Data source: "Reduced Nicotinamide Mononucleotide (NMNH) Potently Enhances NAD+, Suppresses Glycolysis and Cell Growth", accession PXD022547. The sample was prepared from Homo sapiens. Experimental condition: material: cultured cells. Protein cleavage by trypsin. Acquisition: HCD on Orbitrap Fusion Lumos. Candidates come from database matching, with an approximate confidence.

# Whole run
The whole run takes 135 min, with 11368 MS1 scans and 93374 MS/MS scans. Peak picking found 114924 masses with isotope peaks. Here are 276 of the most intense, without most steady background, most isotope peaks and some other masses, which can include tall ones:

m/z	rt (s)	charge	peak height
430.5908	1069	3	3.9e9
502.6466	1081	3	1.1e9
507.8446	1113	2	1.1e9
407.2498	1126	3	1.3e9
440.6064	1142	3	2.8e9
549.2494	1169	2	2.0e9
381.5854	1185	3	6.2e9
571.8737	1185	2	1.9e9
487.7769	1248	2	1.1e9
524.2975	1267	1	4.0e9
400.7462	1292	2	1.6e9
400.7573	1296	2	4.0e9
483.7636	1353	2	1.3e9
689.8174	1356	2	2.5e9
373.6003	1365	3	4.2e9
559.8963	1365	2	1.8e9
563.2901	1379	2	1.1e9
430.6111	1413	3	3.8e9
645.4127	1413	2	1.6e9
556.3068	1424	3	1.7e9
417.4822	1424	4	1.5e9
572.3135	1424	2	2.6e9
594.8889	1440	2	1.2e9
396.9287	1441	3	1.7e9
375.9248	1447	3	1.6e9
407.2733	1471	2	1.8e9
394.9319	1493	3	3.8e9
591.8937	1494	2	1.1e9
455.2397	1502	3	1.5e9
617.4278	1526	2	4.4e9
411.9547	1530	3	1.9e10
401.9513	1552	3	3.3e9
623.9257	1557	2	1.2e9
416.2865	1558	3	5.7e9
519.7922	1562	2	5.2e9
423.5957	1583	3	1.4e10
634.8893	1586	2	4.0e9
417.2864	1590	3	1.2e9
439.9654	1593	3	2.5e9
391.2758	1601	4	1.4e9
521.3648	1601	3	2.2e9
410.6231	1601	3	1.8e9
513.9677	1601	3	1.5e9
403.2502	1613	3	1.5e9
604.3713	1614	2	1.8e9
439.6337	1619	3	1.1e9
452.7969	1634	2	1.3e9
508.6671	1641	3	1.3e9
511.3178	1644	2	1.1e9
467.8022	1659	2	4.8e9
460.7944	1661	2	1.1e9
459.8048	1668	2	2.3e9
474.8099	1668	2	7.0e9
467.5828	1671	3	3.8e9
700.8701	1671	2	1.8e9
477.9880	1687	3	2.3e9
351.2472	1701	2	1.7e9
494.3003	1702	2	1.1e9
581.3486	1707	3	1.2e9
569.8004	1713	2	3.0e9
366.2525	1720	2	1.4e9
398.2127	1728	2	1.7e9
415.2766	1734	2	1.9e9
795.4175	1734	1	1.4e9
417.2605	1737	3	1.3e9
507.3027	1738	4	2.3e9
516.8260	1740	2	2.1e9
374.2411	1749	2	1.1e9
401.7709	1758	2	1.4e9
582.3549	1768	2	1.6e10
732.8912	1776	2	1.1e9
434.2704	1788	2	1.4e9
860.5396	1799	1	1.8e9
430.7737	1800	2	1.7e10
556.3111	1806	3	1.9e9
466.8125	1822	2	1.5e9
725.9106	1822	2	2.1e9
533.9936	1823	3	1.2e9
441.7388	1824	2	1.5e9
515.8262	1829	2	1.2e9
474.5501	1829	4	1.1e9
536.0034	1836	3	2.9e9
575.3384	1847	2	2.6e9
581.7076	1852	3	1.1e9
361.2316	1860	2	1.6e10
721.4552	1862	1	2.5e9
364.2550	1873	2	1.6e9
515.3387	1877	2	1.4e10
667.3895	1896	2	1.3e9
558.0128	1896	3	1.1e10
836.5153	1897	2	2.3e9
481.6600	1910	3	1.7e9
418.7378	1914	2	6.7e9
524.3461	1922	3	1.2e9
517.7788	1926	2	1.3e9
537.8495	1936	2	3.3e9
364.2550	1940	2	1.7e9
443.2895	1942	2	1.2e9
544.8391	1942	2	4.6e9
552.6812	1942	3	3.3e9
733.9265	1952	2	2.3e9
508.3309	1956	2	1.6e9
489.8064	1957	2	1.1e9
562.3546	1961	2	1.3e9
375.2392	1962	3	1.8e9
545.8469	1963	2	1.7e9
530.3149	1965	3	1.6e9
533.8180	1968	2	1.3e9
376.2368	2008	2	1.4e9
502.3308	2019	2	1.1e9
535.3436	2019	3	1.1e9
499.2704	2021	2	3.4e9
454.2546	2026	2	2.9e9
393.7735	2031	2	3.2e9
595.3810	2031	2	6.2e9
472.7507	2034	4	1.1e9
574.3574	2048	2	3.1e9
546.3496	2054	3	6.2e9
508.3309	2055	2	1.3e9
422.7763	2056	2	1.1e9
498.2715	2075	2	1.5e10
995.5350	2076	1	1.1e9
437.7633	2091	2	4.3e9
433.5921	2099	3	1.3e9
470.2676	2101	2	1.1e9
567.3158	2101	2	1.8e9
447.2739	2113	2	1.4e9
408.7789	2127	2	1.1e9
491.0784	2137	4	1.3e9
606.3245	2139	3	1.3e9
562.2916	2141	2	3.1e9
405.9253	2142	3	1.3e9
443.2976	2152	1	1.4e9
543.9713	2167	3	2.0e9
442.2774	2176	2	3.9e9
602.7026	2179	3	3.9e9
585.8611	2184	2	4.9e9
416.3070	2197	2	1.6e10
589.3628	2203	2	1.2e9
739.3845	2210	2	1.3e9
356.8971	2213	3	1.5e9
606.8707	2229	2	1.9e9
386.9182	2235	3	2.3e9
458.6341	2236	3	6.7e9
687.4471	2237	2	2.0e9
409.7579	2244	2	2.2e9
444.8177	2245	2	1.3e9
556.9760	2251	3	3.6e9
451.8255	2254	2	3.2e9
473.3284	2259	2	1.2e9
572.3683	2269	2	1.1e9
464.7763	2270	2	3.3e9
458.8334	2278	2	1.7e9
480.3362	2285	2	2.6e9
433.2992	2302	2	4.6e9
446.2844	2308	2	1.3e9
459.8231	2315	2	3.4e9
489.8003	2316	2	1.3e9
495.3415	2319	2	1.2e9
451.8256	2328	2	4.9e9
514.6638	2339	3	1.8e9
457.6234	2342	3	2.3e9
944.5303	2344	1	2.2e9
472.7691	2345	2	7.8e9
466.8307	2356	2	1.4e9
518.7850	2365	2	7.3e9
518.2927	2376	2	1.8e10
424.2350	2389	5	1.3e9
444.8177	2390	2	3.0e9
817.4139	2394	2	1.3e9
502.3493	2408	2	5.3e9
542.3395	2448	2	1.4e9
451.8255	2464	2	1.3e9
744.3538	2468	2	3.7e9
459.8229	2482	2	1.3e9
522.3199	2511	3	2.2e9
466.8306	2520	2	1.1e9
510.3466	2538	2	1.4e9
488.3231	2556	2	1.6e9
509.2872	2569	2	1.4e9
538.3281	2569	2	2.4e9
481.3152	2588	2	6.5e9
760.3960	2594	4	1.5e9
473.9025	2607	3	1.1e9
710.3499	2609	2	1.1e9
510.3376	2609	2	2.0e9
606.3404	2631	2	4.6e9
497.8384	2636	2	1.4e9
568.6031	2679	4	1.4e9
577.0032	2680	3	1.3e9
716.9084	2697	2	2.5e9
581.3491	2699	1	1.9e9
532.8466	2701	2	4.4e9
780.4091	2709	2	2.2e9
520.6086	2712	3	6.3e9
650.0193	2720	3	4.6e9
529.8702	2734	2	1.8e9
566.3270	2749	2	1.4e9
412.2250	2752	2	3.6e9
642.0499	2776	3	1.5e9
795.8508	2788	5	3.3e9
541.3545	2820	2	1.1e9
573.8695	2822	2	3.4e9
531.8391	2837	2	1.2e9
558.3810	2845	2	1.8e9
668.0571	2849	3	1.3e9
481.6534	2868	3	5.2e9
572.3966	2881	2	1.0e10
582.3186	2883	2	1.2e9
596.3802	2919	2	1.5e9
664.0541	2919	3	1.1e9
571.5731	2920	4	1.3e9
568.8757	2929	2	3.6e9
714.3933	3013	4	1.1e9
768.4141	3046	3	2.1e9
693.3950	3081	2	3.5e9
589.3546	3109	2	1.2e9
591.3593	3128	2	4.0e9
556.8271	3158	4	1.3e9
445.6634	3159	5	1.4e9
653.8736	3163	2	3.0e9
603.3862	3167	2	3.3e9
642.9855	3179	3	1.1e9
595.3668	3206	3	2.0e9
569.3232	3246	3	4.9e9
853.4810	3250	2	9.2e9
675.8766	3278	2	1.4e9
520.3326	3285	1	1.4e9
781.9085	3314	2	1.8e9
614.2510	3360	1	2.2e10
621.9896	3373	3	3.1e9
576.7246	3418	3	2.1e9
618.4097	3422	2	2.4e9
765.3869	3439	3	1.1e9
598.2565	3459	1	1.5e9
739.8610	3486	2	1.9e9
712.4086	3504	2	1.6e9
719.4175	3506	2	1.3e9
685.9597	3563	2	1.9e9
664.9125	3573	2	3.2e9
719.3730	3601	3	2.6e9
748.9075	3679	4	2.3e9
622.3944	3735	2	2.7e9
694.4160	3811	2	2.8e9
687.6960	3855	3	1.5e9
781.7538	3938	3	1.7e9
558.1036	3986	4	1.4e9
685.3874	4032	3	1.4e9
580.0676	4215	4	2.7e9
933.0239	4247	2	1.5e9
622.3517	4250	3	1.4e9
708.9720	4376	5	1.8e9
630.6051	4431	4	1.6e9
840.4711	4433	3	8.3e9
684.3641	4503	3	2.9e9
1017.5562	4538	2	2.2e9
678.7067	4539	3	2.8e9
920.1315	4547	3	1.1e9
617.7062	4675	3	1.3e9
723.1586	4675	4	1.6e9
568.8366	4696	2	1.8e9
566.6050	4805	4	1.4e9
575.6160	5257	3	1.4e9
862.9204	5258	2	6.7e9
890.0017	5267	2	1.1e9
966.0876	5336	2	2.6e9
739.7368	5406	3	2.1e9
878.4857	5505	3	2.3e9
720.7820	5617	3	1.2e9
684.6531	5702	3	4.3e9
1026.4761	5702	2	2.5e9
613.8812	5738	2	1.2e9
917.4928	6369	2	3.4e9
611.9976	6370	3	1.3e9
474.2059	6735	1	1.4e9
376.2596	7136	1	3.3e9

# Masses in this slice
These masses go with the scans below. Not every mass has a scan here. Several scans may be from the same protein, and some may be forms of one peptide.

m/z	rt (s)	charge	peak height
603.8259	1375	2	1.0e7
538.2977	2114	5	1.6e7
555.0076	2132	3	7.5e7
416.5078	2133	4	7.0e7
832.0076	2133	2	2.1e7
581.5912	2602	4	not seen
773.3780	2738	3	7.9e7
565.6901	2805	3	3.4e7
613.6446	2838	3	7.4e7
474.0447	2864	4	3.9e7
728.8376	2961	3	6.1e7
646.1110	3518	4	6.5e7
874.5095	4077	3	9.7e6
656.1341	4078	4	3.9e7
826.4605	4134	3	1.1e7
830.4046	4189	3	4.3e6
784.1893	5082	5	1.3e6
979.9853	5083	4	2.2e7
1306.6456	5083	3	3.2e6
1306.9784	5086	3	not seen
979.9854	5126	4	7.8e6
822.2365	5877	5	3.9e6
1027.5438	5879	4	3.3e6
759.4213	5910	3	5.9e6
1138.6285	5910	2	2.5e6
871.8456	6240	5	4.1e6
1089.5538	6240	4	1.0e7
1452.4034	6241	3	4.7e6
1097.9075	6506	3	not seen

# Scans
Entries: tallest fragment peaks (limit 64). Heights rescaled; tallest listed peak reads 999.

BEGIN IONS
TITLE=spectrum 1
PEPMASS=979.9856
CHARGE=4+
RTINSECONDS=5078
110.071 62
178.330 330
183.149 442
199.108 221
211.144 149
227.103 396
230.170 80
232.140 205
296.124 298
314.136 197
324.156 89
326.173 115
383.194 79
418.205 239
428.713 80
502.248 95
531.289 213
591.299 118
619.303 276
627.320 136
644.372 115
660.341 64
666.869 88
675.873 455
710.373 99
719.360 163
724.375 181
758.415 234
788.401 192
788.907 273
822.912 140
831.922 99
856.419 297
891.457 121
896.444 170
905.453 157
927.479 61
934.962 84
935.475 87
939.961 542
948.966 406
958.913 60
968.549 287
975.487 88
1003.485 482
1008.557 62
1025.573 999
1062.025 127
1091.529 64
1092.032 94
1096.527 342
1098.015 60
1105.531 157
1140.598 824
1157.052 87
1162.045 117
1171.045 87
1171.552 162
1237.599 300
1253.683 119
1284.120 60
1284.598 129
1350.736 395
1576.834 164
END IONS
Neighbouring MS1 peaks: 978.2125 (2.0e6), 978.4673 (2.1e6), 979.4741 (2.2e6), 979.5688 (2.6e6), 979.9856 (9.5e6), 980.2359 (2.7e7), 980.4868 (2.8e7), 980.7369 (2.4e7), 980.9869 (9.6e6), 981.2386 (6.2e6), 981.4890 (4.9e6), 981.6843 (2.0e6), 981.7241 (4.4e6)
Sequence: [+229.1629]-MTEQHFPHPIQSFSPESMPEPLN[+0.9840]GPINILGEGR, probability 99%
Peak labels: 110.071 H immonium, 183.149 int. PI-CO, 199.108 int. PE-CO, 211.144 int. PI, 227.103 int. PE, 230.170 tag ion, 232.140 y2, 296.124 int. SPE-H2O, 314.136 int. SPE, 324.156 int. PEP, 326.173 int. PLN[+0.9840], 383.194 int. PLN[+0.9840]G, 418.205 y4, 428.713 b5²⁺, 502.248 b6²⁺, 531.289 y5, 591.299 b3, 619.303 b8²⁺, 644.372 y6, 666.869 y13-H2O²⁺, 675.873 y13²⁺, 719.360 b4, 724.375 b10²⁺, 758.415 y7, 788.401 b11²⁺, 788.907 b11²⁺ isotope, 822.912 b12-H2O²⁺, 831.922 b12²⁺, 856.419 b5, 896.444 b13-H2O²⁺, 905.453 b13²⁺, 939.961 b14-H2O²⁺, 948.966 b14²⁺, 968.549 y9, 975.487 precursor-H2O⁴⁺, 1003.485 b6, 1008.557 y10-NH3, 1025.573 y10, 1062.025 b16²⁺, 1096.527 b17-H2O²⁺, 1105.531 b17²⁺, 1140.598 y11, 1162.045 b18-H2O²⁺, 1171.045 b18²⁺, 1171.552 b18²⁺ isotope, 1237.599 b8, 1253.683 y12, 1350.736 y13, 1576.834 y15

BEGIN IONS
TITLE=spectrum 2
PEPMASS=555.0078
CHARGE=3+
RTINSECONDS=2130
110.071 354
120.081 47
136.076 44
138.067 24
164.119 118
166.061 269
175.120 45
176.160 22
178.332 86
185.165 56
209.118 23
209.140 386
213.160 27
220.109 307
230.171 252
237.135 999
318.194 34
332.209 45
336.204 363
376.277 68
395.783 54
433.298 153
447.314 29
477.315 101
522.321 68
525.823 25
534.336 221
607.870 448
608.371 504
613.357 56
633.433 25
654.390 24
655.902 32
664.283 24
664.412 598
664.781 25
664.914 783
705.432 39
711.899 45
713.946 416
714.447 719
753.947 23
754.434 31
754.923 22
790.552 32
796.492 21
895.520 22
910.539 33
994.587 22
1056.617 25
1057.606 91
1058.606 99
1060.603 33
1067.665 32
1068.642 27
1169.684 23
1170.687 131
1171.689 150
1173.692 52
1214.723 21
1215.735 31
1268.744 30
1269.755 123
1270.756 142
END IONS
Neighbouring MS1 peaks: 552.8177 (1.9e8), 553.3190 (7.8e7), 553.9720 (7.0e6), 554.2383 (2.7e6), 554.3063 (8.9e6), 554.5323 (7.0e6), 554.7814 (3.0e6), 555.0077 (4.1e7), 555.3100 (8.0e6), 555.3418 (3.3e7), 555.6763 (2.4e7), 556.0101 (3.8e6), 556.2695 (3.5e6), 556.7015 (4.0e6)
Sequence: VHVIFNYK[+229.1629]GK[+229.1629], probability 99%
Peak labels: 110.071 H immonium, 120.081 F immonium, 136.076 Y immonium, 185.165 int. VI-CO, 209.140 a2, 213.160 int. VI, 230.171 tag ion, 237.135 b2, 318.194 b3-H2O, 336.204 b3, 376.277 y1, 395.783 y3²⁺, 433.298 y2, 477.315 y4²⁺, 525.823 y5-NH3²⁺, 534.336 y5²⁺, 607.870 y6²⁺, 608.371 y6²⁺ isotope, 655.902 y7-NH3²⁺, 664.412 y7²⁺, 664.914 y7²⁺ isotope, 705.432 y8-NH3²⁺, 713.946 y8²⁺, 714.447 y8²⁺ isotope, 790.552 y3, 1067.665 y5, 1214.723 y6

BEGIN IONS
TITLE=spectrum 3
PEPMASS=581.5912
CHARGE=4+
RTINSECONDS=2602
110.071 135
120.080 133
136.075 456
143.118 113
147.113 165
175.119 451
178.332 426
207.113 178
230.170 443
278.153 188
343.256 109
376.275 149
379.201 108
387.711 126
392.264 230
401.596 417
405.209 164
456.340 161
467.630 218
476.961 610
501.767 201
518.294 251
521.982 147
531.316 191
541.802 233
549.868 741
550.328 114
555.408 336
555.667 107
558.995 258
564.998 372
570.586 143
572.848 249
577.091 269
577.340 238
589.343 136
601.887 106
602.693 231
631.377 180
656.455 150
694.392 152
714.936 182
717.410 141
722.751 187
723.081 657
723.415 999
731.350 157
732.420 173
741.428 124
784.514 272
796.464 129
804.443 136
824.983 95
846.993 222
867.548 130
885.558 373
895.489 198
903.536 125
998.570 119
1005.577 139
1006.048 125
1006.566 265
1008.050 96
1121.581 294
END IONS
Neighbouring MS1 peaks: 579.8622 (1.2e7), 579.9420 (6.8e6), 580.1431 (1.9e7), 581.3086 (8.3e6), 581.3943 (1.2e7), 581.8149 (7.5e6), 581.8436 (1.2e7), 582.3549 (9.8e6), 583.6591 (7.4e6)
Sequence: [+229.1629]-K[+229.1629]EK[+229.1629]EPEYTLLTER, probability 99%
Peak labels: 136.075 Y immonium, 175.119 y1, 230.170 tag ion, 401.596 b4³⁺, 405.209 y3, 476.961 b6³⁺, 518.294 y4, 531.316 b7³⁺, 564.998 b8³⁺, 577.091 precursor-H2O⁴⁺, 577.340 precursor-NH3⁴⁺, 601.887 b4²⁺, 602.693 b9³⁺, 631.377 y5, 714.936 b6²⁺, 732.420 y6, 796.464 b7²⁺, 804.443 y11²⁺, 846.993 b8²⁺, 895.489 y7, 903.536 b9²⁺, 1121.581 y9

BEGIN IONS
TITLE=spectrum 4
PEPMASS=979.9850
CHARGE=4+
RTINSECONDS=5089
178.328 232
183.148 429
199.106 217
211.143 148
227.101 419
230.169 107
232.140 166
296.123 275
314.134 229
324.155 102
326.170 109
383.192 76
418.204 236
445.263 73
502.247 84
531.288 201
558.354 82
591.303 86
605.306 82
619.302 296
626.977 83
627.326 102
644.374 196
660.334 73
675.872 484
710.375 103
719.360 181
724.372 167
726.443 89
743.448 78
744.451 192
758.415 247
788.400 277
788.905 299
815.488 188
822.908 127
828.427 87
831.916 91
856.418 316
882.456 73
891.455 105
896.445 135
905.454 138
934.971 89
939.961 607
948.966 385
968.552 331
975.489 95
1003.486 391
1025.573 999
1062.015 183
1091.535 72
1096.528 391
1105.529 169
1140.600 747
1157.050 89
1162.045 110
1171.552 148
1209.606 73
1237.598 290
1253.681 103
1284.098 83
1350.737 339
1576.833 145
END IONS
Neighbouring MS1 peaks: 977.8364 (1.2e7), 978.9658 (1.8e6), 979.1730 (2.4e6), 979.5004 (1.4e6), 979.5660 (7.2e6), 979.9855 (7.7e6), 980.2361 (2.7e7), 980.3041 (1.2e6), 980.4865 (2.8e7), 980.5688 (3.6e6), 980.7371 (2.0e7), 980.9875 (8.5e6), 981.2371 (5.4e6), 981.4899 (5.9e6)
Same precursor as scan 1 and at about the same time. The peaks in common include that scan's y7, y9, y10, y11, y12, y13, y13²⁺ and y15.
Sequence: [+229.1629]-MTEQHFPHPIQSFSPESMPEPLN[+0.9840]GPINILGEGR, probability 99%
Peak labels: 183.148 int. PI-CO, 199.106 int. PE-CO, 211.143 int. PI, 227.101 int. PE, 230.169 tag ion, 232.140 y2, 296.123 int. SPE-H2O, 314.134 int. SPE, 324.155 int. PEP, 326.170 int. PLN[+0.9840], 383.192 int. PLN[+0.9840]G, 418.204 y4, 502.247 b6²⁺, 531.288 y5, 591.303 b3, 619.302 b8²⁺, 644.374 y6, 660.334 int. PIQSFS, 675.872 y13²⁺, 719.360 b4, 724.372 b10²⁺, 758.415 y7, 788.400 b11²⁺, 788.905 b11²⁺ isotope, 822.908 b12-H2O²⁺, 828.427 a5, 831.916 b12²⁺, 856.418 b5, 896.445 b13-H2O²⁺, 905.454 b13²⁺, 939.961 b14-H2O²⁺, 948.966 b14²⁺, 968.552 y9, 975.489 precursor-H2O⁴⁺, 1003.486 b6, 1025.573 y10, 1062.015 b16²⁺, 1096.528 b17-H2O²⁺, 1105.529 b17²⁺, 1140.600 y11, 1162.045 b18-H2O²⁺, 1209.606 a8, 1237.598 b8, 1253.681 y12, 1284.098 b20²⁺, 1350.737 y13, 1576.833 y15

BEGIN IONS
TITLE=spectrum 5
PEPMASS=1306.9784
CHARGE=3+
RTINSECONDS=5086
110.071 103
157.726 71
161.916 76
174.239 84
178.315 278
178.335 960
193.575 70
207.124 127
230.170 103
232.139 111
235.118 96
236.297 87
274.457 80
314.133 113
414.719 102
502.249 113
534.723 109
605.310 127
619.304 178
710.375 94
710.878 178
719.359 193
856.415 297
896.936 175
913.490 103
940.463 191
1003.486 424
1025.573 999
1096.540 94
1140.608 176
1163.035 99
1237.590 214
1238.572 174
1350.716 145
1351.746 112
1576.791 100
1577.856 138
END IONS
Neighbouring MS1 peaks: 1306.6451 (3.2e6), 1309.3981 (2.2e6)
Sequence: [+229.1629]-MTEQHFPHPIQSFSPESMPEPLN[+0.9840]GPINILGEGR selected as M+2, probability 90%
Peak labels: 110.071 H immonium, 207.124 int. PH-CO, 230.170 tag ion, 232.139 y2, 235.118 int. PH, 314.133 int. SPE, 502.249 b6²⁺, 619.304 b8²⁺, 719.359 b4, 856.415 b5, 896.936 b13-NH3²⁺, 940.463 b14-NH3²⁺, 1003.486 b6, 1025.573 y10, 1096.540 b17-H2O²⁺, 1140.608 y11, 1163.035 y22-NH3²⁺, 1237.590 b8, 1350.716 y13

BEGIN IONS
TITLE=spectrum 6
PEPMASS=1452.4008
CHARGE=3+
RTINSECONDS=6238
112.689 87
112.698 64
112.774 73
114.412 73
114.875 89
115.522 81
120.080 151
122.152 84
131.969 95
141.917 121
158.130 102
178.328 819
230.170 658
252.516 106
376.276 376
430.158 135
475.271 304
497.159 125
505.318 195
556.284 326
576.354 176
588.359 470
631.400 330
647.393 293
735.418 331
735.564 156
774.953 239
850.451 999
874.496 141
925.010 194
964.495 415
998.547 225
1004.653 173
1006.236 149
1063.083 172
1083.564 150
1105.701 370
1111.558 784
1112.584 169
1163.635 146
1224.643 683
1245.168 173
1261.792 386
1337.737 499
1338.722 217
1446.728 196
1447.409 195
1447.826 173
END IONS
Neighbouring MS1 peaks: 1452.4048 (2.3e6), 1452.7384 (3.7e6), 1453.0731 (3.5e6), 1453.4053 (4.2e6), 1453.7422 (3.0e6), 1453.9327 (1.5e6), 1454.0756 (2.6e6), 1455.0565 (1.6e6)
Sequence: [+229.1629]-SGTIFDNFLITNDEAYAEEFGNETWGVTK[+229.1629]AAEK[+229.1629], probability 99%
Peak labels: 120.080 F immonium, 230.170 tag ion, 376.276 y1, 430.158 int. NDEA, 475.271 b3, 505.318 y2, 576.354 y3, 588.359 b4, 631.400 y8²⁺, 647.393 y4, 735.418 b5, 774.953 y10²⁺, 850.451 b6, 925.010 y13²⁺, 964.495 b7, 998.547 y14²⁺, 1004.653 y5, 1063.083 y15²⁺, 1083.564 a8, 1105.701 y6, 1111.558 b8, 1224.643 b9, 1261.792 y8, 1337.737 b10, 1446.728 precursor-NH3³⁺

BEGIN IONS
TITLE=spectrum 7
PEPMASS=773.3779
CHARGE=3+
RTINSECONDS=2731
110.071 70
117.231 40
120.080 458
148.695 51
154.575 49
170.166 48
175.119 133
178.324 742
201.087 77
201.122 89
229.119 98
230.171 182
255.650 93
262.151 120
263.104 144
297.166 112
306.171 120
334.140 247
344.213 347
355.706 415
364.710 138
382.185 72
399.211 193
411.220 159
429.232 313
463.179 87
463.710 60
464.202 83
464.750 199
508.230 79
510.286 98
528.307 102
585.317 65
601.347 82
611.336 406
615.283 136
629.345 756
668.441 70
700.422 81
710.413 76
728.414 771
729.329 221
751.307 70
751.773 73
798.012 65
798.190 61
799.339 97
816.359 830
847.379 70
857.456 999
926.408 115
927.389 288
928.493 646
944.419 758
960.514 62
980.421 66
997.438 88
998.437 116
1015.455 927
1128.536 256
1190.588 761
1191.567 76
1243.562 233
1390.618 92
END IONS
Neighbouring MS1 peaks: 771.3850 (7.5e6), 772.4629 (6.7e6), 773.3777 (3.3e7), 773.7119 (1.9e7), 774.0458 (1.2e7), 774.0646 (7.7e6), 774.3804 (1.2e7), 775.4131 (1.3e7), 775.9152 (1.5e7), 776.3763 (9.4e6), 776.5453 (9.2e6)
Sequence: [+229.1629]-NPSTVEAFDLAQSNSEHSR, probability 99%
Peak labels: 110.071 H immonium, 120.080 F immonium, 175.119 y1, 201.087 int. EA, 201.122 int. TV, 229.119 int. VE, 230.171 tag ion, 262.151 y2, 263.104 int. FD, 334.140 int. AFD, 344.213 b1, 382.185 y3-NH3, 399.211 y3, 463.179 int. EAFD, 463.710 y8-H2O²⁺, 464.202 y8-NH3²⁺, 508.230 y9²⁺, 510.286 b3-H2O, 601.347 a4, 611.336 b4-H2O, 615.283 y5, 629.345 b4, 700.422 a5, 728.414 b5, 729.329 y6, 799.339 y7-NH3, 816.359 y7, 857.456 b6, 926.408 y8-H2O, 927.389 y8-NH3, 928.493 b7, 944.419 y8, 997.438 y9-H2O, 998.437 y9-NH3, 1015.455 y9, 1128.536 y10, 1190.588 b9, 1243.562 y11

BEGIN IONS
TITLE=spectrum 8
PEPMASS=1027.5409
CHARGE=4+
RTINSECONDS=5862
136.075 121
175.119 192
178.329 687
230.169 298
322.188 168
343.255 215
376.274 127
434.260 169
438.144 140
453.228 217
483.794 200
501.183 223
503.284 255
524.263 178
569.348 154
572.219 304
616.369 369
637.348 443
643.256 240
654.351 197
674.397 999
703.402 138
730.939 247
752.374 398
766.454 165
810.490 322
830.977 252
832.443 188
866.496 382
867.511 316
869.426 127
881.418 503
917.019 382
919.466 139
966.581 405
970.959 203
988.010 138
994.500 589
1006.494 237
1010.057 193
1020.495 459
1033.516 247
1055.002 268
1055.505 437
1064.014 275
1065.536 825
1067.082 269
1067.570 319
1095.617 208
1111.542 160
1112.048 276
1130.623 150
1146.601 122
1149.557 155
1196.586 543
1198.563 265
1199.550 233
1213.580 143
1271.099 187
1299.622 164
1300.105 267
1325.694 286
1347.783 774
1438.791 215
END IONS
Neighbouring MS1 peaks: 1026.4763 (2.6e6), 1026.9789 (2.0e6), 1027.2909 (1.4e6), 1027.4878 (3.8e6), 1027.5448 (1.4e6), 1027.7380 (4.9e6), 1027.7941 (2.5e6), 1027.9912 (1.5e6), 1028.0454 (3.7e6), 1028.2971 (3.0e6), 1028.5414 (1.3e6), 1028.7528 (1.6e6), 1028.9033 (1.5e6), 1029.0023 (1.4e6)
Sequence: [+229.1629]-LPELQGVETELC[+57.0215]YNVNWTAEALPSAEETK[+229.1629]K[+229.1629], probability 99%
Peak labels: 136.075 Y immonium, 230.169 tag ion, 343.255 b1, 376.274 y1, 438.144 int. C[+57.0215]YN, 569.348 b3, 674.397 y8²⁺, 730.939 y9²⁺, 766.454 y10²⁺, 810.490 b5, 830.977 y11²⁺, 866.496 y12²⁺, 867.511 b6, 917.019 y13²⁺, 966.581 b7, 1010.057 y14²⁺, 1067.082 y15²⁺, 1095.617 b8, 1347.783 y8, 1438.791 b11

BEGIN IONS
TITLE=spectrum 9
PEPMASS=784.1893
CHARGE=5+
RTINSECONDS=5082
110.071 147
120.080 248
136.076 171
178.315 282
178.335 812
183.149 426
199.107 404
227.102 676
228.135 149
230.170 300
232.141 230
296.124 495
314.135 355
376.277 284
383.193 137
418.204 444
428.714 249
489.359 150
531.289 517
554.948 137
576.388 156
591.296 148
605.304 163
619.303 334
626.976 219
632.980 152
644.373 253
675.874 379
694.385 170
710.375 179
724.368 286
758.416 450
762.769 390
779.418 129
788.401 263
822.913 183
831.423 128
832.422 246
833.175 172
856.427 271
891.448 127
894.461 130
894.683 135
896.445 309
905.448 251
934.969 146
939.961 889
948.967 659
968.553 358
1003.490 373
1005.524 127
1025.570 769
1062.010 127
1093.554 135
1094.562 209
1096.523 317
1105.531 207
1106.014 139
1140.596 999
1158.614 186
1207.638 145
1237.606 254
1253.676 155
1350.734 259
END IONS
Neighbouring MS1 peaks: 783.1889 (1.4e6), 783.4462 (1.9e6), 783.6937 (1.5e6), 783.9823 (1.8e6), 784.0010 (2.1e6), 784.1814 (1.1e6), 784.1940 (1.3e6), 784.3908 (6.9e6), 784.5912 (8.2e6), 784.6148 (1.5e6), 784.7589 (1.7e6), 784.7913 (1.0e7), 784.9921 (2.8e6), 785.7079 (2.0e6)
The same neutral mass as scan 4, at another charge and at about the same time. The peaks in common include scan 4's y6, y7, y9, y10, y11, y12, y13 and y13²⁺.
Sequence: [+229.1629]-MTEQHFPHPIQSFSPESMPEPLN[+0.9840]GPINILGEGR, probability 99%
Peak labels: 110.071 H immonium, 120.080 F immonium, 199.107 int. PE-CO, 227.102 int. PE, 228.135 int. IN, 230.170 tag ion, 232.141 y2, 296.124 int. SPE-H2O, 314.135 int. SPE, 383.193 int. PLN[+0.9840]G, 418.204 y4, 428.714 b5²⁺, 531.289 y5, 554.948 b12³⁺, 591.296 b3, 619.303 b8²⁺, 632.980 b14³⁺, 644.373 y6, 675.874 y13²⁺, 724.368 b10²⁺, 758.416 y7, 788.401 b11²⁺, 822.913 b12-H2O²⁺, 856.427 b5, 896.445 b13-H2O²⁺, 905.448 b13²⁺, 939.961 b14-H2O²⁺, 948.967 b14²⁺, 968.553 y9, 1003.490 b6, 1025.570 y10, 1062.010 b16²⁺, 1096.523 b17-H2O²⁺, 1105.531 b17²⁺, 1140.596 y11, 1237.606 b8, 1253.676 y12, 1350.734 y13

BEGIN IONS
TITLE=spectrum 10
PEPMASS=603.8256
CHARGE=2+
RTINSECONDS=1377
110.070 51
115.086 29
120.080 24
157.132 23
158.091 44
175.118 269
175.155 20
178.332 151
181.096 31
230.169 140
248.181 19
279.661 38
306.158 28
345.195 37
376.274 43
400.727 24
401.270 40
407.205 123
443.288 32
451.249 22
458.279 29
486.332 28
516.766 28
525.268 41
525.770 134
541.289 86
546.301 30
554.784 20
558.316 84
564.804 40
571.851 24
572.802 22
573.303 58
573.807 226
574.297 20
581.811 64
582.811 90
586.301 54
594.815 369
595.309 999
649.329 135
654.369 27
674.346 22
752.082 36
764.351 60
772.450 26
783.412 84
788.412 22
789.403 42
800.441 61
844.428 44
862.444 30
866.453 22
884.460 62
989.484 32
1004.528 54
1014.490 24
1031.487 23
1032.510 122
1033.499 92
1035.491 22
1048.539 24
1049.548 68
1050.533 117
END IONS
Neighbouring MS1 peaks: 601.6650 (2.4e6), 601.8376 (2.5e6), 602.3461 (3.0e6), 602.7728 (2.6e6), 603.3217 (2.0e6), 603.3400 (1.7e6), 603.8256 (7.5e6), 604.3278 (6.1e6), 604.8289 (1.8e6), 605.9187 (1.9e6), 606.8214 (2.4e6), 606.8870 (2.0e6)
Sequence: [+229.1629]-GRDLETMR, probability 95%
Peak labels: 158.091 y1-NH3, 175.118 y1, 230.169 tag ion, 306.158 y2, 400.727 b5²⁺, 407.205 y3, 443.288 b2, 451.249 b6²⁺, 516.766 b7²⁺, 541.289 b3-NH3, 558.316 b3, 594.815 precursor-H2O²⁺, 595.309 precursor-NH3²⁺, 649.329 y5, 654.369 b4-NH3, 764.351 y6, 772.450 a5, 783.412 b5-NH3, 800.441 b5, 884.460 b6-NH3

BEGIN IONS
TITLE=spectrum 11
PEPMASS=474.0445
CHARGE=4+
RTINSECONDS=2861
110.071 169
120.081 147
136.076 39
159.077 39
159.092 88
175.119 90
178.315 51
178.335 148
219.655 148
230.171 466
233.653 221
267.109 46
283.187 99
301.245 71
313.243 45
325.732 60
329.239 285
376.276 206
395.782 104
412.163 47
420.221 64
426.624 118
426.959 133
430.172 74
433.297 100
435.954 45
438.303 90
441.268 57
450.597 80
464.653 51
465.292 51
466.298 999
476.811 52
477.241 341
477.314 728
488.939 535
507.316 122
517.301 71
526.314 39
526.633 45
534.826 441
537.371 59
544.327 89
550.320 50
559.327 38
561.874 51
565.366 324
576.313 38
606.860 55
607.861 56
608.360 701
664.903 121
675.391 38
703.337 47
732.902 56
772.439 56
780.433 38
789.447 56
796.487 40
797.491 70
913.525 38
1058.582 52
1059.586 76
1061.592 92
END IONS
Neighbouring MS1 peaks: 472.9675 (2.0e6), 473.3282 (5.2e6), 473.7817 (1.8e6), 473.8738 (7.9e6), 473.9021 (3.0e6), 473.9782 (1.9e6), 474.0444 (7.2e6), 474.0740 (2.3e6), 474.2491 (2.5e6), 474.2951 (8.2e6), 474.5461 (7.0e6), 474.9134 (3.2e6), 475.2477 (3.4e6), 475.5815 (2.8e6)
Relative to scan 2, the neutral mass is about 230.15 Da heavier. The peaks in common include that scan's y1, y2, y3²⁺ and y4²⁺.
Sequence: [+229.1629]-VHVIFN[+0.9840]YK[+229.1629]GK[+229.1629], probability 99%
Peak labels: 110.071 H immonium, 120.081 F immonium, 136.076 Y immonium, 230.171 tag ion, 233.653 b2²⁺, 283.187 b3²⁺, 301.245 a1, 329.239 b1, 376.276 y1, 395.782 y3²⁺, 433.297 y2, 438.303 a2, 466.298 b2, 477.314 y4²⁺, 526.314 y5-NH3²⁺, 534.826 y5²⁺, 537.371 a3, 565.366 b3, 608.360 y6²⁺, 664.903 y7²⁺

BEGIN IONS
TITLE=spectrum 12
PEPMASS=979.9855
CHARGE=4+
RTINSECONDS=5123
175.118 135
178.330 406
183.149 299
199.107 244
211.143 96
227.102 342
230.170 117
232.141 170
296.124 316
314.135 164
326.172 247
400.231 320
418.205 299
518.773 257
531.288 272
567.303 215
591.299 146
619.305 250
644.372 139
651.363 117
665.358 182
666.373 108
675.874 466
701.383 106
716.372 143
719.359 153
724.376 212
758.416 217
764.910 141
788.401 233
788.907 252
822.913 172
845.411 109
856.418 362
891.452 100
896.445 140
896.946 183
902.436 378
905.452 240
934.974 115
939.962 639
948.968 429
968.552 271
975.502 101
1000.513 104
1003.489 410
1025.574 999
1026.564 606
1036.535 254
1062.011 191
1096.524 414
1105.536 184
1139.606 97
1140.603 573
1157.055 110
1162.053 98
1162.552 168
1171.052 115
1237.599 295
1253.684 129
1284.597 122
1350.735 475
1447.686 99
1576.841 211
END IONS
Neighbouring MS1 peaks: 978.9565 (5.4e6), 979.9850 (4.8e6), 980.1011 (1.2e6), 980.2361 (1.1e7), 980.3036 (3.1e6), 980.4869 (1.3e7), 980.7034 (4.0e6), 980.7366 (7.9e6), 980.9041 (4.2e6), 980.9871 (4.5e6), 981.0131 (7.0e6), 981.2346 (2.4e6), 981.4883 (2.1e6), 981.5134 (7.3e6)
Same precursor as scan 1. Shared peaks include scan 1's y7, y9, y10, y11, y12, y13, y13²⁺ and y15.
Sequence: [+229.1629]-MTEQHFPHPIQSFSPESMPEPLN[+0.9840]GPINILGEGR, probability 90%
Peak labels: 175.118 y1, 183.149 int. PI-CO, 199.107 int. PE-CO, 211.143 int. PI, 227.102 int. PE, 230.170 tag ion, 232.141 y2, 296.124 int. SPE-H2O, 314.135 int. SPE, 326.172 int. PLN[+0.9840], 418.205 y4, 531.288 y5, 591.299 b3, 619.305 b8²⁺, 644.372 y6, 675.874 y13²⁺, 719.359 b4, 724.376 b10²⁺, 758.416 y7, 788.401 b11²⁺, 788.907 b11²⁺ isotope, 822.913 b12-H2O²⁺, 856.418 b5, 896.445 b13-H2O²⁺, 896.946 b13-NH3²⁺, 905.452 b13²⁺, 939.962 b14-H2O²⁺, 948.968 b14²⁺, 968.552 y9, 1003.489 b6, 1025.574 y10, 1062.011 b16²⁺, 1096.524 b17-H2O²⁺, 1105.536 b17²⁺, 1140.603 y11, 1162.053 b18-H2O²⁺, 1162.552 b18-H2O²⁺ isotope, 1171.052 b18²⁺, 1237.599 b8, 1253.684 y12, 1350.735 y13, 1576.841 y15

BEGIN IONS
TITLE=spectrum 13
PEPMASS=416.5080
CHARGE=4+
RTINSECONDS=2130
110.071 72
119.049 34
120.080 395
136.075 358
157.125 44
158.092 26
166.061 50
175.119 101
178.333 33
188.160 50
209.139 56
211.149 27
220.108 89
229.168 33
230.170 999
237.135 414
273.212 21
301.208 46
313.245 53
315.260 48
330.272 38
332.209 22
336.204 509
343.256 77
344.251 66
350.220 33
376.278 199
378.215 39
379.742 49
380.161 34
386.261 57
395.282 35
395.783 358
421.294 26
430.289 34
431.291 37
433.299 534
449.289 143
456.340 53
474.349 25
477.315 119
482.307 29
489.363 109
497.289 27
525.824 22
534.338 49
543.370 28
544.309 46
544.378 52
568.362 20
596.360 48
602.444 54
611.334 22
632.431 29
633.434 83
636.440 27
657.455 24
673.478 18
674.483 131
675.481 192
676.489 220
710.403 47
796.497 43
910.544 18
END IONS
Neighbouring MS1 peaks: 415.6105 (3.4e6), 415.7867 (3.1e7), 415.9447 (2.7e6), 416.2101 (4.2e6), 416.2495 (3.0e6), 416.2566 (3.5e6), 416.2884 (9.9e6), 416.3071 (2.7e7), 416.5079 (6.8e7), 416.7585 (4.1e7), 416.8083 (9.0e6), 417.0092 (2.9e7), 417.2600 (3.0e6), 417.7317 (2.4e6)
The same neutral mass as scan 2, in a different charge state and at about the same time. Shared peaks include that scan's b2, b3, y1, y2, y3²⁺, y4²⁺ and y5²⁺.
Sequence: VHVIFNYK[+229.1629]GK[+229.1629], probability 99%
Peak labels: 110.071 H immonium, 120.080 F immonium, 136.075 Y immonium, 209.139 a2, 230.170 tag ion, 237.135 b2, 336.204 b3, 350.220 int. HVI, 376.278 y1, 395.783 y3²⁺, 421.294 a4, 433.299 y2, 449.289 b4, 477.315 y4²⁺, 497.289 int. HVIF, 525.824 y5-NH3²⁺, 534.338 y5²⁺, 568.362 a5, 596.360 b5, 710.403 b6

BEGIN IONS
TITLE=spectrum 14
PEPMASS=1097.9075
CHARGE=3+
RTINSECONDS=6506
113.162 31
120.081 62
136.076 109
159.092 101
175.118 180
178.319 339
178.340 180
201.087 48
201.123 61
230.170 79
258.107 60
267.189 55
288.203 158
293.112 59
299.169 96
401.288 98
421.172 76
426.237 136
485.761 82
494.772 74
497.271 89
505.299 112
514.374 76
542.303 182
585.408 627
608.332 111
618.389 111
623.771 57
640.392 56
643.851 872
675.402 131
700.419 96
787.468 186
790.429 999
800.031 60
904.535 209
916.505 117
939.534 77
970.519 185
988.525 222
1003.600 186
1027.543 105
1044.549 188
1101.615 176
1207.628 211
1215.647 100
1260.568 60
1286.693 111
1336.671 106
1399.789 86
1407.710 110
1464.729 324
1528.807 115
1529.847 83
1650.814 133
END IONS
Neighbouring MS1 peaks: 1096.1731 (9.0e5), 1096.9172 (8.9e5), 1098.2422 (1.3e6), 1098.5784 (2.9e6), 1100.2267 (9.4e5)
Sequence: [+229.1629]-FQLGDPTLNALEIWGAEYQESN[+0.9840]ALLLR, probability 99%
Peak labels: 120.081 F immonium, 136.076 Y immonium, 159.092 W immonium, 175.118 y1, 201.087 int. AE, 230.170 tag ion, 258.107 int. QE, 288.203 y2, 293.112 int. EY, 299.169 int. QLG, 401.288 y3, 421.172 int. EYQ, 426.237 int. PTLN, 497.271 int. PTLNA, 505.299 b2, 514.374 y4, 585.408 y5, 618.389 b3, 675.402 b4, 787.468 y7, 790.429 b5, 916.505 y8, 970.519 b7-H2O, 988.525 b7, 1027.543 y9-NH3, 1101.615 b8, 1207.628 y10, 1215.647 b9, 1286.693 b10, 1336.671 y11, 1399.789 b11, 1407.710 y12, 1464.729 y13, 1528.807 b12, 1650.814 y14

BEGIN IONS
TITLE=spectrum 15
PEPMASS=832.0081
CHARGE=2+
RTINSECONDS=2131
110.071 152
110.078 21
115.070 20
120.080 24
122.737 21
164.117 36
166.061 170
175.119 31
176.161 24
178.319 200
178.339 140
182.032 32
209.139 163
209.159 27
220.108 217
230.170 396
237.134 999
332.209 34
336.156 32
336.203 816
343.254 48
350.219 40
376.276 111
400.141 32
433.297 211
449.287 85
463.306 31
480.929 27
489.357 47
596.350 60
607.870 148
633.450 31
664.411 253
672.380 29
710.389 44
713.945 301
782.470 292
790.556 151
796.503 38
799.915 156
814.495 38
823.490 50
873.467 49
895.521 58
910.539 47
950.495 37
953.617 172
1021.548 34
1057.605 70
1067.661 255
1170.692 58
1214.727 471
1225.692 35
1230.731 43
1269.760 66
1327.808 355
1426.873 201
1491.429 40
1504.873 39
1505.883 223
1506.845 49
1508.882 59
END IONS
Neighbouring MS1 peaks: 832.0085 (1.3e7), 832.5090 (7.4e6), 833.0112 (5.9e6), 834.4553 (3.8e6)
The same neutral mass as scan 2, in a different charge state and at about the same time. Recurring here: scan 2's y1, y2, y3, y5, y6, y6²⁺, y7²⁺ and y8²⁺.
Sequence: VHVIFNYK[+229.1629]GK[+229.1629], probability 99%
Peak labels: 110.071 H immonium, 120.080 F immonium, 209.139 a2, 230.170 tag ion, 237.134 b2, 336.203 b3, 350.219 int. HVI, 376.276 y1, 433.297 y2, 449.287 b4, 596.350 b5, 607.870 y6²⁺, 664.411 y7²⁺, 713.945 y8²⁺, 782.470 y9²⁺, 790.556 y3, 823.490 precursor-NH3²⁺, 873.467 b7, 953.617 y4, 1067.661 y5, 1214.727 y6, 1327.808 y7, 1426.873 y8

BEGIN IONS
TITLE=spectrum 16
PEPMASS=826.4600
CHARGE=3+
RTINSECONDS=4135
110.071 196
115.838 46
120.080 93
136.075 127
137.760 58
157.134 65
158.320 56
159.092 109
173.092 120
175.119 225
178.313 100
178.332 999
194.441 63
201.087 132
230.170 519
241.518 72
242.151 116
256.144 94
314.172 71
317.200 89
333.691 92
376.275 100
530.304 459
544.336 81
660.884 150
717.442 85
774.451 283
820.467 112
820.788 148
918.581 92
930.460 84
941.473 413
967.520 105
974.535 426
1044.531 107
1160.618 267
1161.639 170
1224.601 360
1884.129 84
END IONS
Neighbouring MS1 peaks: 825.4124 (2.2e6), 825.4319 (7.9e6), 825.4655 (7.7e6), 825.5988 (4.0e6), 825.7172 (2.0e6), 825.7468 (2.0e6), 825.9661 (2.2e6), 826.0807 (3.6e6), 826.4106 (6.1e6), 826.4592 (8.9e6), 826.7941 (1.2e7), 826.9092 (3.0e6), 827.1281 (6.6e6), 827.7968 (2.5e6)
Sequence: [+229.1629]-SVQSQGFK[+229.1629]LNVWDIGGQR, probability 90%
Peak labels: 120.080 F immonium, 159.092 W immonium, 175.119 y1, 230.170 tag ion, 317.200 b1, 530.304 y5, 544.336 b3, 660.884 b8²⁺, 717.442 b9²⁺, 774.451 b10²⁺, 820.467 precursor-H2O³⁺, 820.788 precursor-NH3³⁺, 967.520 y15²⁺, 974.535 b13²⁺, 1044.531 y9

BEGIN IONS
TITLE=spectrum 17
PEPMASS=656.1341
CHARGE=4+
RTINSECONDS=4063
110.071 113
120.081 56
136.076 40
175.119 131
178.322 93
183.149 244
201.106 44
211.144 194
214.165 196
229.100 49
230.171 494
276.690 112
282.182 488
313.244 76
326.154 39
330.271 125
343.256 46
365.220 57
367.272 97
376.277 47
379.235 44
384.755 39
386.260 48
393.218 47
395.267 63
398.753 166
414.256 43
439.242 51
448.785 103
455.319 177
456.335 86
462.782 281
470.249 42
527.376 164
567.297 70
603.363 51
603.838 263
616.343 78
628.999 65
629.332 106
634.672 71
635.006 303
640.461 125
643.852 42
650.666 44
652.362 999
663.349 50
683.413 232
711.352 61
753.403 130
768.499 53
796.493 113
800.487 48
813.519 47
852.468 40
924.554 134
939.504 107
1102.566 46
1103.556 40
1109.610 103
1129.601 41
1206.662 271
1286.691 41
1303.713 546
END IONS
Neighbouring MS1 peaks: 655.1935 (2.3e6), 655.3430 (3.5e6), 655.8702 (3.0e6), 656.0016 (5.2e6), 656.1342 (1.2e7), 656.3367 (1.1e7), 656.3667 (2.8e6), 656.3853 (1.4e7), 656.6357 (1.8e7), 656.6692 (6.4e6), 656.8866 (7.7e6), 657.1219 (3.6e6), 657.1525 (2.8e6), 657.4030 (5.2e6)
Sequence: K[+229.1629]PPMLQPLALPPGLSVHQALER, probability 99%
Peak labels: 110.071 H immonium, 175.119 y1, 183.149 int. PL-CO, 201.106 int. PM-CO, 211.144 int. PL, 229.100 int. PM, 230.171 tag ion, 276.690 b3²⁺, 282.182 int. PLA, 326.154 int. PPM, 330.271 a1, 365.220 int. LPPG, 379.235 int. ALPP, 395.267 int. PLAL, 398.753 b5²⁺, 439.242 int. PPML, 455.319 b2, 462.782 b6²⁺, 567.297 int. PPMLQ, 603.838 y11²⁺, 616.343 y5, 643.852 y12-NH3²⁺, 652.362 y12²⁺, 683.413 b4, 753.403 y6, 768.499 a5, 796.493 b5, 852.468 y7, 924.554 b6, 939.504 y8, 1109.610 y10, 1206.662 y11, 1286.691 y12-NH3, 1303.713 y12

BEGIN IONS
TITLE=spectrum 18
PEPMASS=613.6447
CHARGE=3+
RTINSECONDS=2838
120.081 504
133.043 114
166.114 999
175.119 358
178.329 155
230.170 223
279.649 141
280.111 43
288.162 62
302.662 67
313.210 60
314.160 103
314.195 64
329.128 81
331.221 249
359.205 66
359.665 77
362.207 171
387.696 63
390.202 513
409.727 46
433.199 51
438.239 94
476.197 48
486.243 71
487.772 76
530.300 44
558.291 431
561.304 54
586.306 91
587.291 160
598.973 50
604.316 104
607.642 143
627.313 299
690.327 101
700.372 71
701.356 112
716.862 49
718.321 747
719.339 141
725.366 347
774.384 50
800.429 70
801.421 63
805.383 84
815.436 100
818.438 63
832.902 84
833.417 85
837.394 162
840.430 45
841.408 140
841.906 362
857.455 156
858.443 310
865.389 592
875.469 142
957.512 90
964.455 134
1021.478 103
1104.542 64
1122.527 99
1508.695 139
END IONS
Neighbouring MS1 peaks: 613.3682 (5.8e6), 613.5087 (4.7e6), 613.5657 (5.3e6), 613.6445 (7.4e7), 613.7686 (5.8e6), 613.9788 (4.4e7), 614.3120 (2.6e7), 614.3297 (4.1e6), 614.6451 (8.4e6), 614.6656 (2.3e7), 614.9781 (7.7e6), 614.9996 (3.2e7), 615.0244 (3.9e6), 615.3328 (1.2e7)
Sequence: [+229.1629]-C[+57.0215]PAC[+57.0215]FVGTITGDRR, probability 99%
Peak labels: 120.081 F immonium, 133.043 C(cam) immonium, 166.114 y2²⁺, 175.119 y1, 230.170 tag ion, 302.662 y5²⁺, 313.210 y2-H2O, 314.195 y2-NH3, 329.128 int. PAC[+57.0215], 331.221 y2, 359.205 y6²⁺, 362.207 a1, 390.202 b1, 409.727 y7²⁺, 438.239 y8²⁺, 476.197 int. PAC[+57.0215]F, 486.243 y4-NH3, 487.772 y9²⁺, 530.300 a3, 558.291 b3, 561.304 y10²⁺, 586.306 y5-H2O, 587.291 y5-NH3, 604.316 y5, 607.642 precursor-H2O³⁺, 690.327 a4, 700.372 y6-NH3, 718.321 b4, 725.366 y13²⁺, 800.429 y7-H2O, 801.421 y7-NH3, 832.902 b13²⁺, 837.394 a5, 857.455 y8-H2O, 858.443 y8-NH3, 865.389 b5, 875.469 y8, 957.512 y9-NH3, 964.455 b6, 1021.478 b7, 1122.527 b8, 1508.695 b12

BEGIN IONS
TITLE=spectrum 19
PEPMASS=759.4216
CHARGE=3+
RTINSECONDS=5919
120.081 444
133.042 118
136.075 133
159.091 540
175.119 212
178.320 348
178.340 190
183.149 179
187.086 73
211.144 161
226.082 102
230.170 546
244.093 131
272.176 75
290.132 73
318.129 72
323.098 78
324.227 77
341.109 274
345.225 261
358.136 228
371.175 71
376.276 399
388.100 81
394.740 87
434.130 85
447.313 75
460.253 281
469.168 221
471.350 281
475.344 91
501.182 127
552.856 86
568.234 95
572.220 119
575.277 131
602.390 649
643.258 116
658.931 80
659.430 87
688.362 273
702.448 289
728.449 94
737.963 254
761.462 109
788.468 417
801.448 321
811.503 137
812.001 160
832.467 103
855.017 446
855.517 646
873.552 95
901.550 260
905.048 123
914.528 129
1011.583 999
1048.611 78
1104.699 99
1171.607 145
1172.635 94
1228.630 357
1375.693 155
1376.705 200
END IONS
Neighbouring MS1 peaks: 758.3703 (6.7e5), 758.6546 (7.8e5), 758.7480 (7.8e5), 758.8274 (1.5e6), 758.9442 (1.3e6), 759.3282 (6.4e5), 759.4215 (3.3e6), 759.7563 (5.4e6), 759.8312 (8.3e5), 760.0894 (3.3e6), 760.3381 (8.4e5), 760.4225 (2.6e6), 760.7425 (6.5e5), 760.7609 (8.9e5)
Sequence: K[+229.1629]LMWLFGC[+57.0215]PLLLDDVAR, probability 98%
Peak labels: 120.081 F immonium, 133.042 C(cam) immonium, 159.091 W immonium, 175.119 y1, 183.149 int. PL-CO, 211.144 int. PL, 230.170 tag ion, 290.132 int. MW-CO, 318.129 int. MW, 324.227 int. PLL, 345.225 y3, 371.175 int. C[+57.0215]PL, 394.740 b4²⁺, 460.253 y4, 471.350 b2, 575.277 y5, 602.390 b3, 688.362 y6, 788.468 b4, 801.448 y7, 873.552 a5, 901.550 b5, 914.528 y8, 1011.583 y9, 1048.611 b6, 1171.607 y10, 1228.630 y11, 1375.693 y12, 1376.705 y12 isotope

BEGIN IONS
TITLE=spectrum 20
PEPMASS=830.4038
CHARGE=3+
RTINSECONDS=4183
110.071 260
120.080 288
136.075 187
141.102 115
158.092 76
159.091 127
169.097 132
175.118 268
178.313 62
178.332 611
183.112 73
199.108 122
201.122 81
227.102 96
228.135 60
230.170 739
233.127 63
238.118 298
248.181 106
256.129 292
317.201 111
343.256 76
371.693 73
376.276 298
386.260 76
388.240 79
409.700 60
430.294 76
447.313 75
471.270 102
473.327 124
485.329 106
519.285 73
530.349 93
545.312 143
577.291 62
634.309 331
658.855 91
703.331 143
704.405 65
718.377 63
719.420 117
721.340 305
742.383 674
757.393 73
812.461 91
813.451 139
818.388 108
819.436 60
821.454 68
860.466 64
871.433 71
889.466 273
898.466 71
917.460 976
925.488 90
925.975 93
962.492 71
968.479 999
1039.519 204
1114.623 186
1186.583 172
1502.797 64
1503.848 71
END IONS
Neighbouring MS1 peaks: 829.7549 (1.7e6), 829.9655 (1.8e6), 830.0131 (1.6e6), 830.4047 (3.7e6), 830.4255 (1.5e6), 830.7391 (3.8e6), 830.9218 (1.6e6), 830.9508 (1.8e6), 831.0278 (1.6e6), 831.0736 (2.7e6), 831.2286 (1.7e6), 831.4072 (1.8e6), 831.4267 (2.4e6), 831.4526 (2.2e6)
Sequence: [+229.1629]-SAMDSPVPASMFAPEPSSPGAAR, probability 99%
Peak labels: 120.080 F immonium, 141.102 int. PA-CO, 158.092 y1-NH3, 169.097 int. PA, 175.118 y1, 199.108 int. PE-CO, 227.102 int. PE, 230.170 tag ion, 238.118 int. PAS-H2O, 256.129 int. PAS, 317.201 b1, 371.693 y8²⁺, 388.240 b2, 471.270 y5, 519.285 b3, 634.309 b4, 703.331 b5-H2O, 721.340 b5, 742.383 y8, 818.388 b6, 871.433 y9, 889.466 a7, 917.460 b7, 968.479 y10, 1039.519 y11, 1186.583 y12

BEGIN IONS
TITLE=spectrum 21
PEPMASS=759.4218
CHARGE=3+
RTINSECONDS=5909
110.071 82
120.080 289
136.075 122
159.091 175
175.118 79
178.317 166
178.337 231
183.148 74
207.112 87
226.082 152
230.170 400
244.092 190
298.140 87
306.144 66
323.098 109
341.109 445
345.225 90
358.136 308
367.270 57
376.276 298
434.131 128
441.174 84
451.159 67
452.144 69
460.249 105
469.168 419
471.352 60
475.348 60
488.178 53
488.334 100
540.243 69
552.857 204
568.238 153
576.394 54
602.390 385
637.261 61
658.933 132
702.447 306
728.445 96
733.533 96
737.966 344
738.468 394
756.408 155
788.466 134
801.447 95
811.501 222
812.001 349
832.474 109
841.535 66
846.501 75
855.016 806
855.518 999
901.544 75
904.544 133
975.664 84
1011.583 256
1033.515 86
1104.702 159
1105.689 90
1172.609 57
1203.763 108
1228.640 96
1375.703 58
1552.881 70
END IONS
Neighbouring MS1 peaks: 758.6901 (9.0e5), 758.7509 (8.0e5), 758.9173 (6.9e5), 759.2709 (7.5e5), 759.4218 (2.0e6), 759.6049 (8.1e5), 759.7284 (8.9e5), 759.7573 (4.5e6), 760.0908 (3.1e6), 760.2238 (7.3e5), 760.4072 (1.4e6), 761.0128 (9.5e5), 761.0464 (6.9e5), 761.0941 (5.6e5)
Same precursor as scan 19 and at about the same time. Recurring here: scan 19's b5, y1, y3, y4, y7, y9, y11 and y12.
Sequence: K[+229.1629]LMWLFGC[+57.0215]PLLLDDVAR, probability 90%
Peak labels: 120.080 F immonium, 159.091 W immonium, 175.118 y1, 230.170 tag ion, 345.225 y3, 460.249 y4, 471.352 b2, 602.390 b3, 788.466 b4, 801.447 y7, 901.544 b5, 1011.583 y9, 1228.640 y11, 1375.703 y12

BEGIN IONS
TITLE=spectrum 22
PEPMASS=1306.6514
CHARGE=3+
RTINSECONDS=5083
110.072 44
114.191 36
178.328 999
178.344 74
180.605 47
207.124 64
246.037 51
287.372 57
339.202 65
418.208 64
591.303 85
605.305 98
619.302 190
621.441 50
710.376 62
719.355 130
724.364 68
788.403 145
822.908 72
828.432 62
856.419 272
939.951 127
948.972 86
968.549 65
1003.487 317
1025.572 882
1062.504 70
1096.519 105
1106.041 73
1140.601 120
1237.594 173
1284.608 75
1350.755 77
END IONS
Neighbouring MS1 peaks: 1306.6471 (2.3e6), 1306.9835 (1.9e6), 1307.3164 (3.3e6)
Sequence: [+229.1629]-MTEQHFPHPIQSFSPESMPEPLN[+0.9840]GPINILGEGR selected as M+1, probability 85%
Peak labels: 110.072 H immonium, 339.202 int. PIQ, 418.208 y4, 591.303 b3, 619.302 b8²⁺, 719.355 b4, 724.364 b10²⁺, 788.403 b11²⁺, 822.908 b12-H2O²⁺, 856.419 b5, 939.951 b14-H2O²⁺, 948.972 b14²⁺, 968.549 y9, 1003.487 b6, 1025.572 y10, 1096.519 b17-H2O²⁺, 1140.601 y11, 1237.594 b8, 1350.755 y13

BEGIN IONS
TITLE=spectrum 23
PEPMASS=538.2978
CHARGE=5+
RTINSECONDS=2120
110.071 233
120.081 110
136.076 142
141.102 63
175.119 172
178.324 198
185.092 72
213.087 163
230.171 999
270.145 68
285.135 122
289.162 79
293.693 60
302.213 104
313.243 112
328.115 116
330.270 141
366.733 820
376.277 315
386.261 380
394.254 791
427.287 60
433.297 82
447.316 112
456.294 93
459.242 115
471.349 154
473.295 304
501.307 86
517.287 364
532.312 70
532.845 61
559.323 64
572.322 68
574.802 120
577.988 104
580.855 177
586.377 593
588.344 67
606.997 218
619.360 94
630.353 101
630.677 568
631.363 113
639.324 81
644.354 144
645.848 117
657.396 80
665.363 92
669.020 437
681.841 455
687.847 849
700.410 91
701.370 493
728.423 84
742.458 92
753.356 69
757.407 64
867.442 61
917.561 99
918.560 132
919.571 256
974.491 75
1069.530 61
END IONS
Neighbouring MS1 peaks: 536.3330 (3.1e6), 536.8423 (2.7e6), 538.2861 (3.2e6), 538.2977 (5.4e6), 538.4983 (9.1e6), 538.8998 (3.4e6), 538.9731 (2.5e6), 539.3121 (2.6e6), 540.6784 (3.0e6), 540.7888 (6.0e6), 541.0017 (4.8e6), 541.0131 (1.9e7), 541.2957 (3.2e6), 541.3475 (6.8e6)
Sequence: IK[+229.1629]DPDASK[+229.1629]PEDWDERAK[+229.1629], probability 99%
Peak labels: 185.092 int. DP-CO, 213.087 int. DP, 230.171 tag ion, 293.693 b3²⁺, 302.213 y3²⁺, 328.115 int. DPD, 366.733 y4²⁺, 376.277 y1, 447.316 y2, 471.349 b2, 473.295 int. K[+229.1629]D, 517.287 y6²⁺, 574.802 y7²⁺, 577.988 y10³⁺, 586.377 b3, 606.997 y11³⁺, 630.677 y12³⁺, 631.363 int. DASK[+229.1629], 639.324 y8²⁺, 657.396 b8²⁺, 669.020 y13³⁺, 687.847 y9²⁺, 701.370 y14³⁺

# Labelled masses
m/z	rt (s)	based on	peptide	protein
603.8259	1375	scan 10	[+229.1629]-GRDLETMR	KPNA4
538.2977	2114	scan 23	IK[+229.1629]DPDASK[+229.1629]PEDWDERAK[+229.1629]	CALR
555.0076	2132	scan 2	VHVIFNYK[+229.1629]GK[+229.1629]	CALR
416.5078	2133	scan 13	VHVIFNYK[+229.1629]GK[+229.1629]	CALR
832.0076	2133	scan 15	VHVIFNYK[+229.1629]GK[+229.1629]	CALR
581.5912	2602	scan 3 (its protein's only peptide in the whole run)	[+229.1629]-K[+229.1629]EK[+229.1629]EPEYTLLTER	STAU1 (rests on one peptide)
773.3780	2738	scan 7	[+229.1629]-NPSTVEAFDLAQSNSEHSR	PFAS
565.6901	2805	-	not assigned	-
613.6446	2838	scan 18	[+229.1629]-C[+57.0215]PAC[+57.0215]FVGTITGDRR	PFAS
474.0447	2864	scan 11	[+229.1629]-VHVIFN[+0.9840]YK[+229.1629]GK[+229.1629]	CALR
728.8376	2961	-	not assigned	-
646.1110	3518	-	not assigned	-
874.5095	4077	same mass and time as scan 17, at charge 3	K[+229.1629]PPMLQPLALPPGLSVHQALER	PFAS
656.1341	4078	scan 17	K[+229.1629]PPMLQPLALPPGLSVHQALER	PFAS
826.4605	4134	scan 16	[+229.1629]-SVQSQGFK[+229.1629]LNVWDIGGQR	ARL3
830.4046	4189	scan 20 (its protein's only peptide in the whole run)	[+229.1629]-SAMDSPVPASMFAPEPSSPGAAR	GTPBP1 (rests on one peptide)
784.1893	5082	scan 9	[+229.1629]-MTEQHFPHPIQSFSPESMPEPLN[+0.9840]GPINILGEGR	PFAS
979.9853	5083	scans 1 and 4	[+229.1629]-MTEQHFPHPIQSFSPESMPEPLN[+0.9840]GPINILGEGR	PFAS
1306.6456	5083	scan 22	[+229.1629]-MTEQHFPHPIQSFSPESMPEPLN[+0.9840]GPINILGEGR selected as M+1	PFAS
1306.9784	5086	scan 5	[+229.1629]-MTEQHFPHPIQSFSPESMPEPLN[+0.9840]GPINILGEGR selected as M+2	PFAS
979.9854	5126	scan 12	[+229.1629]-MTEQHFPHPIQSFSPESMPEPLN[+0.9840]GPINILGEGR	PFAS
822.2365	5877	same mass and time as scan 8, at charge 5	[+229.1629]-LPELQGVETELC[+57.0215]YNVNWTAEALPSAEETK[+229.1629]K[+229.1629]	PFAS
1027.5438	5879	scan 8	[+229.1629]-LPELQGVETELC[+57.0215]YNVNWTAEALPSAEETK[+229.1629]K[+229.1629]	PFAS
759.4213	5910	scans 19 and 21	K[+229.1629]LMWLFGC[+57.0215]PLLLDDVAR	PFAS
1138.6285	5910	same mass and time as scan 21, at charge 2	K[+229.1629]LMWLFGC[+57.0215]PLLLDDVAR	PFAS
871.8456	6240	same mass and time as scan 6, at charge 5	[+229.1629]-SGTIFDNFLITNDEAYAEEFGNETWGVTK[+229.1629]AAEK[+229.1629]	CALR
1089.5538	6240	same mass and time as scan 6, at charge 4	[+229.1629]-SGTIFDNFLITNDEAYAEEFGNETWGVTK[+229.1629]AAEK[+229.1629]	CALR
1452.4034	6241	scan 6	[+229.1629]-SGTIFDNFLITNDEAYAEEFGNETWGVTK[+229.1629]AAEK[+229.1629]	CALR
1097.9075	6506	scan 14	[+229.1629]-FQLGDPTLNALEIWGAEYQESN[+0.9840]ALLLR	PFAS

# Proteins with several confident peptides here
- Scans 1, 4, 5, 7, 8, 9, 12, 14, 17, 18, 19, 21 and 22: 7 peptides of Phosphoribosylformylglycinamidine synthase (PFAS, O15067). These scans cover residues 30-75, 149-181, 213-231, 542-568, 584-597 and 646-667 of its 1338 residues.
- Scans 2, 6, 11, 13, 15 and 23: 3 peptides of Calreticulin (CALR, P27797). These scans cover residues 144-153, 208-224 and 323-355 of its 417 residues.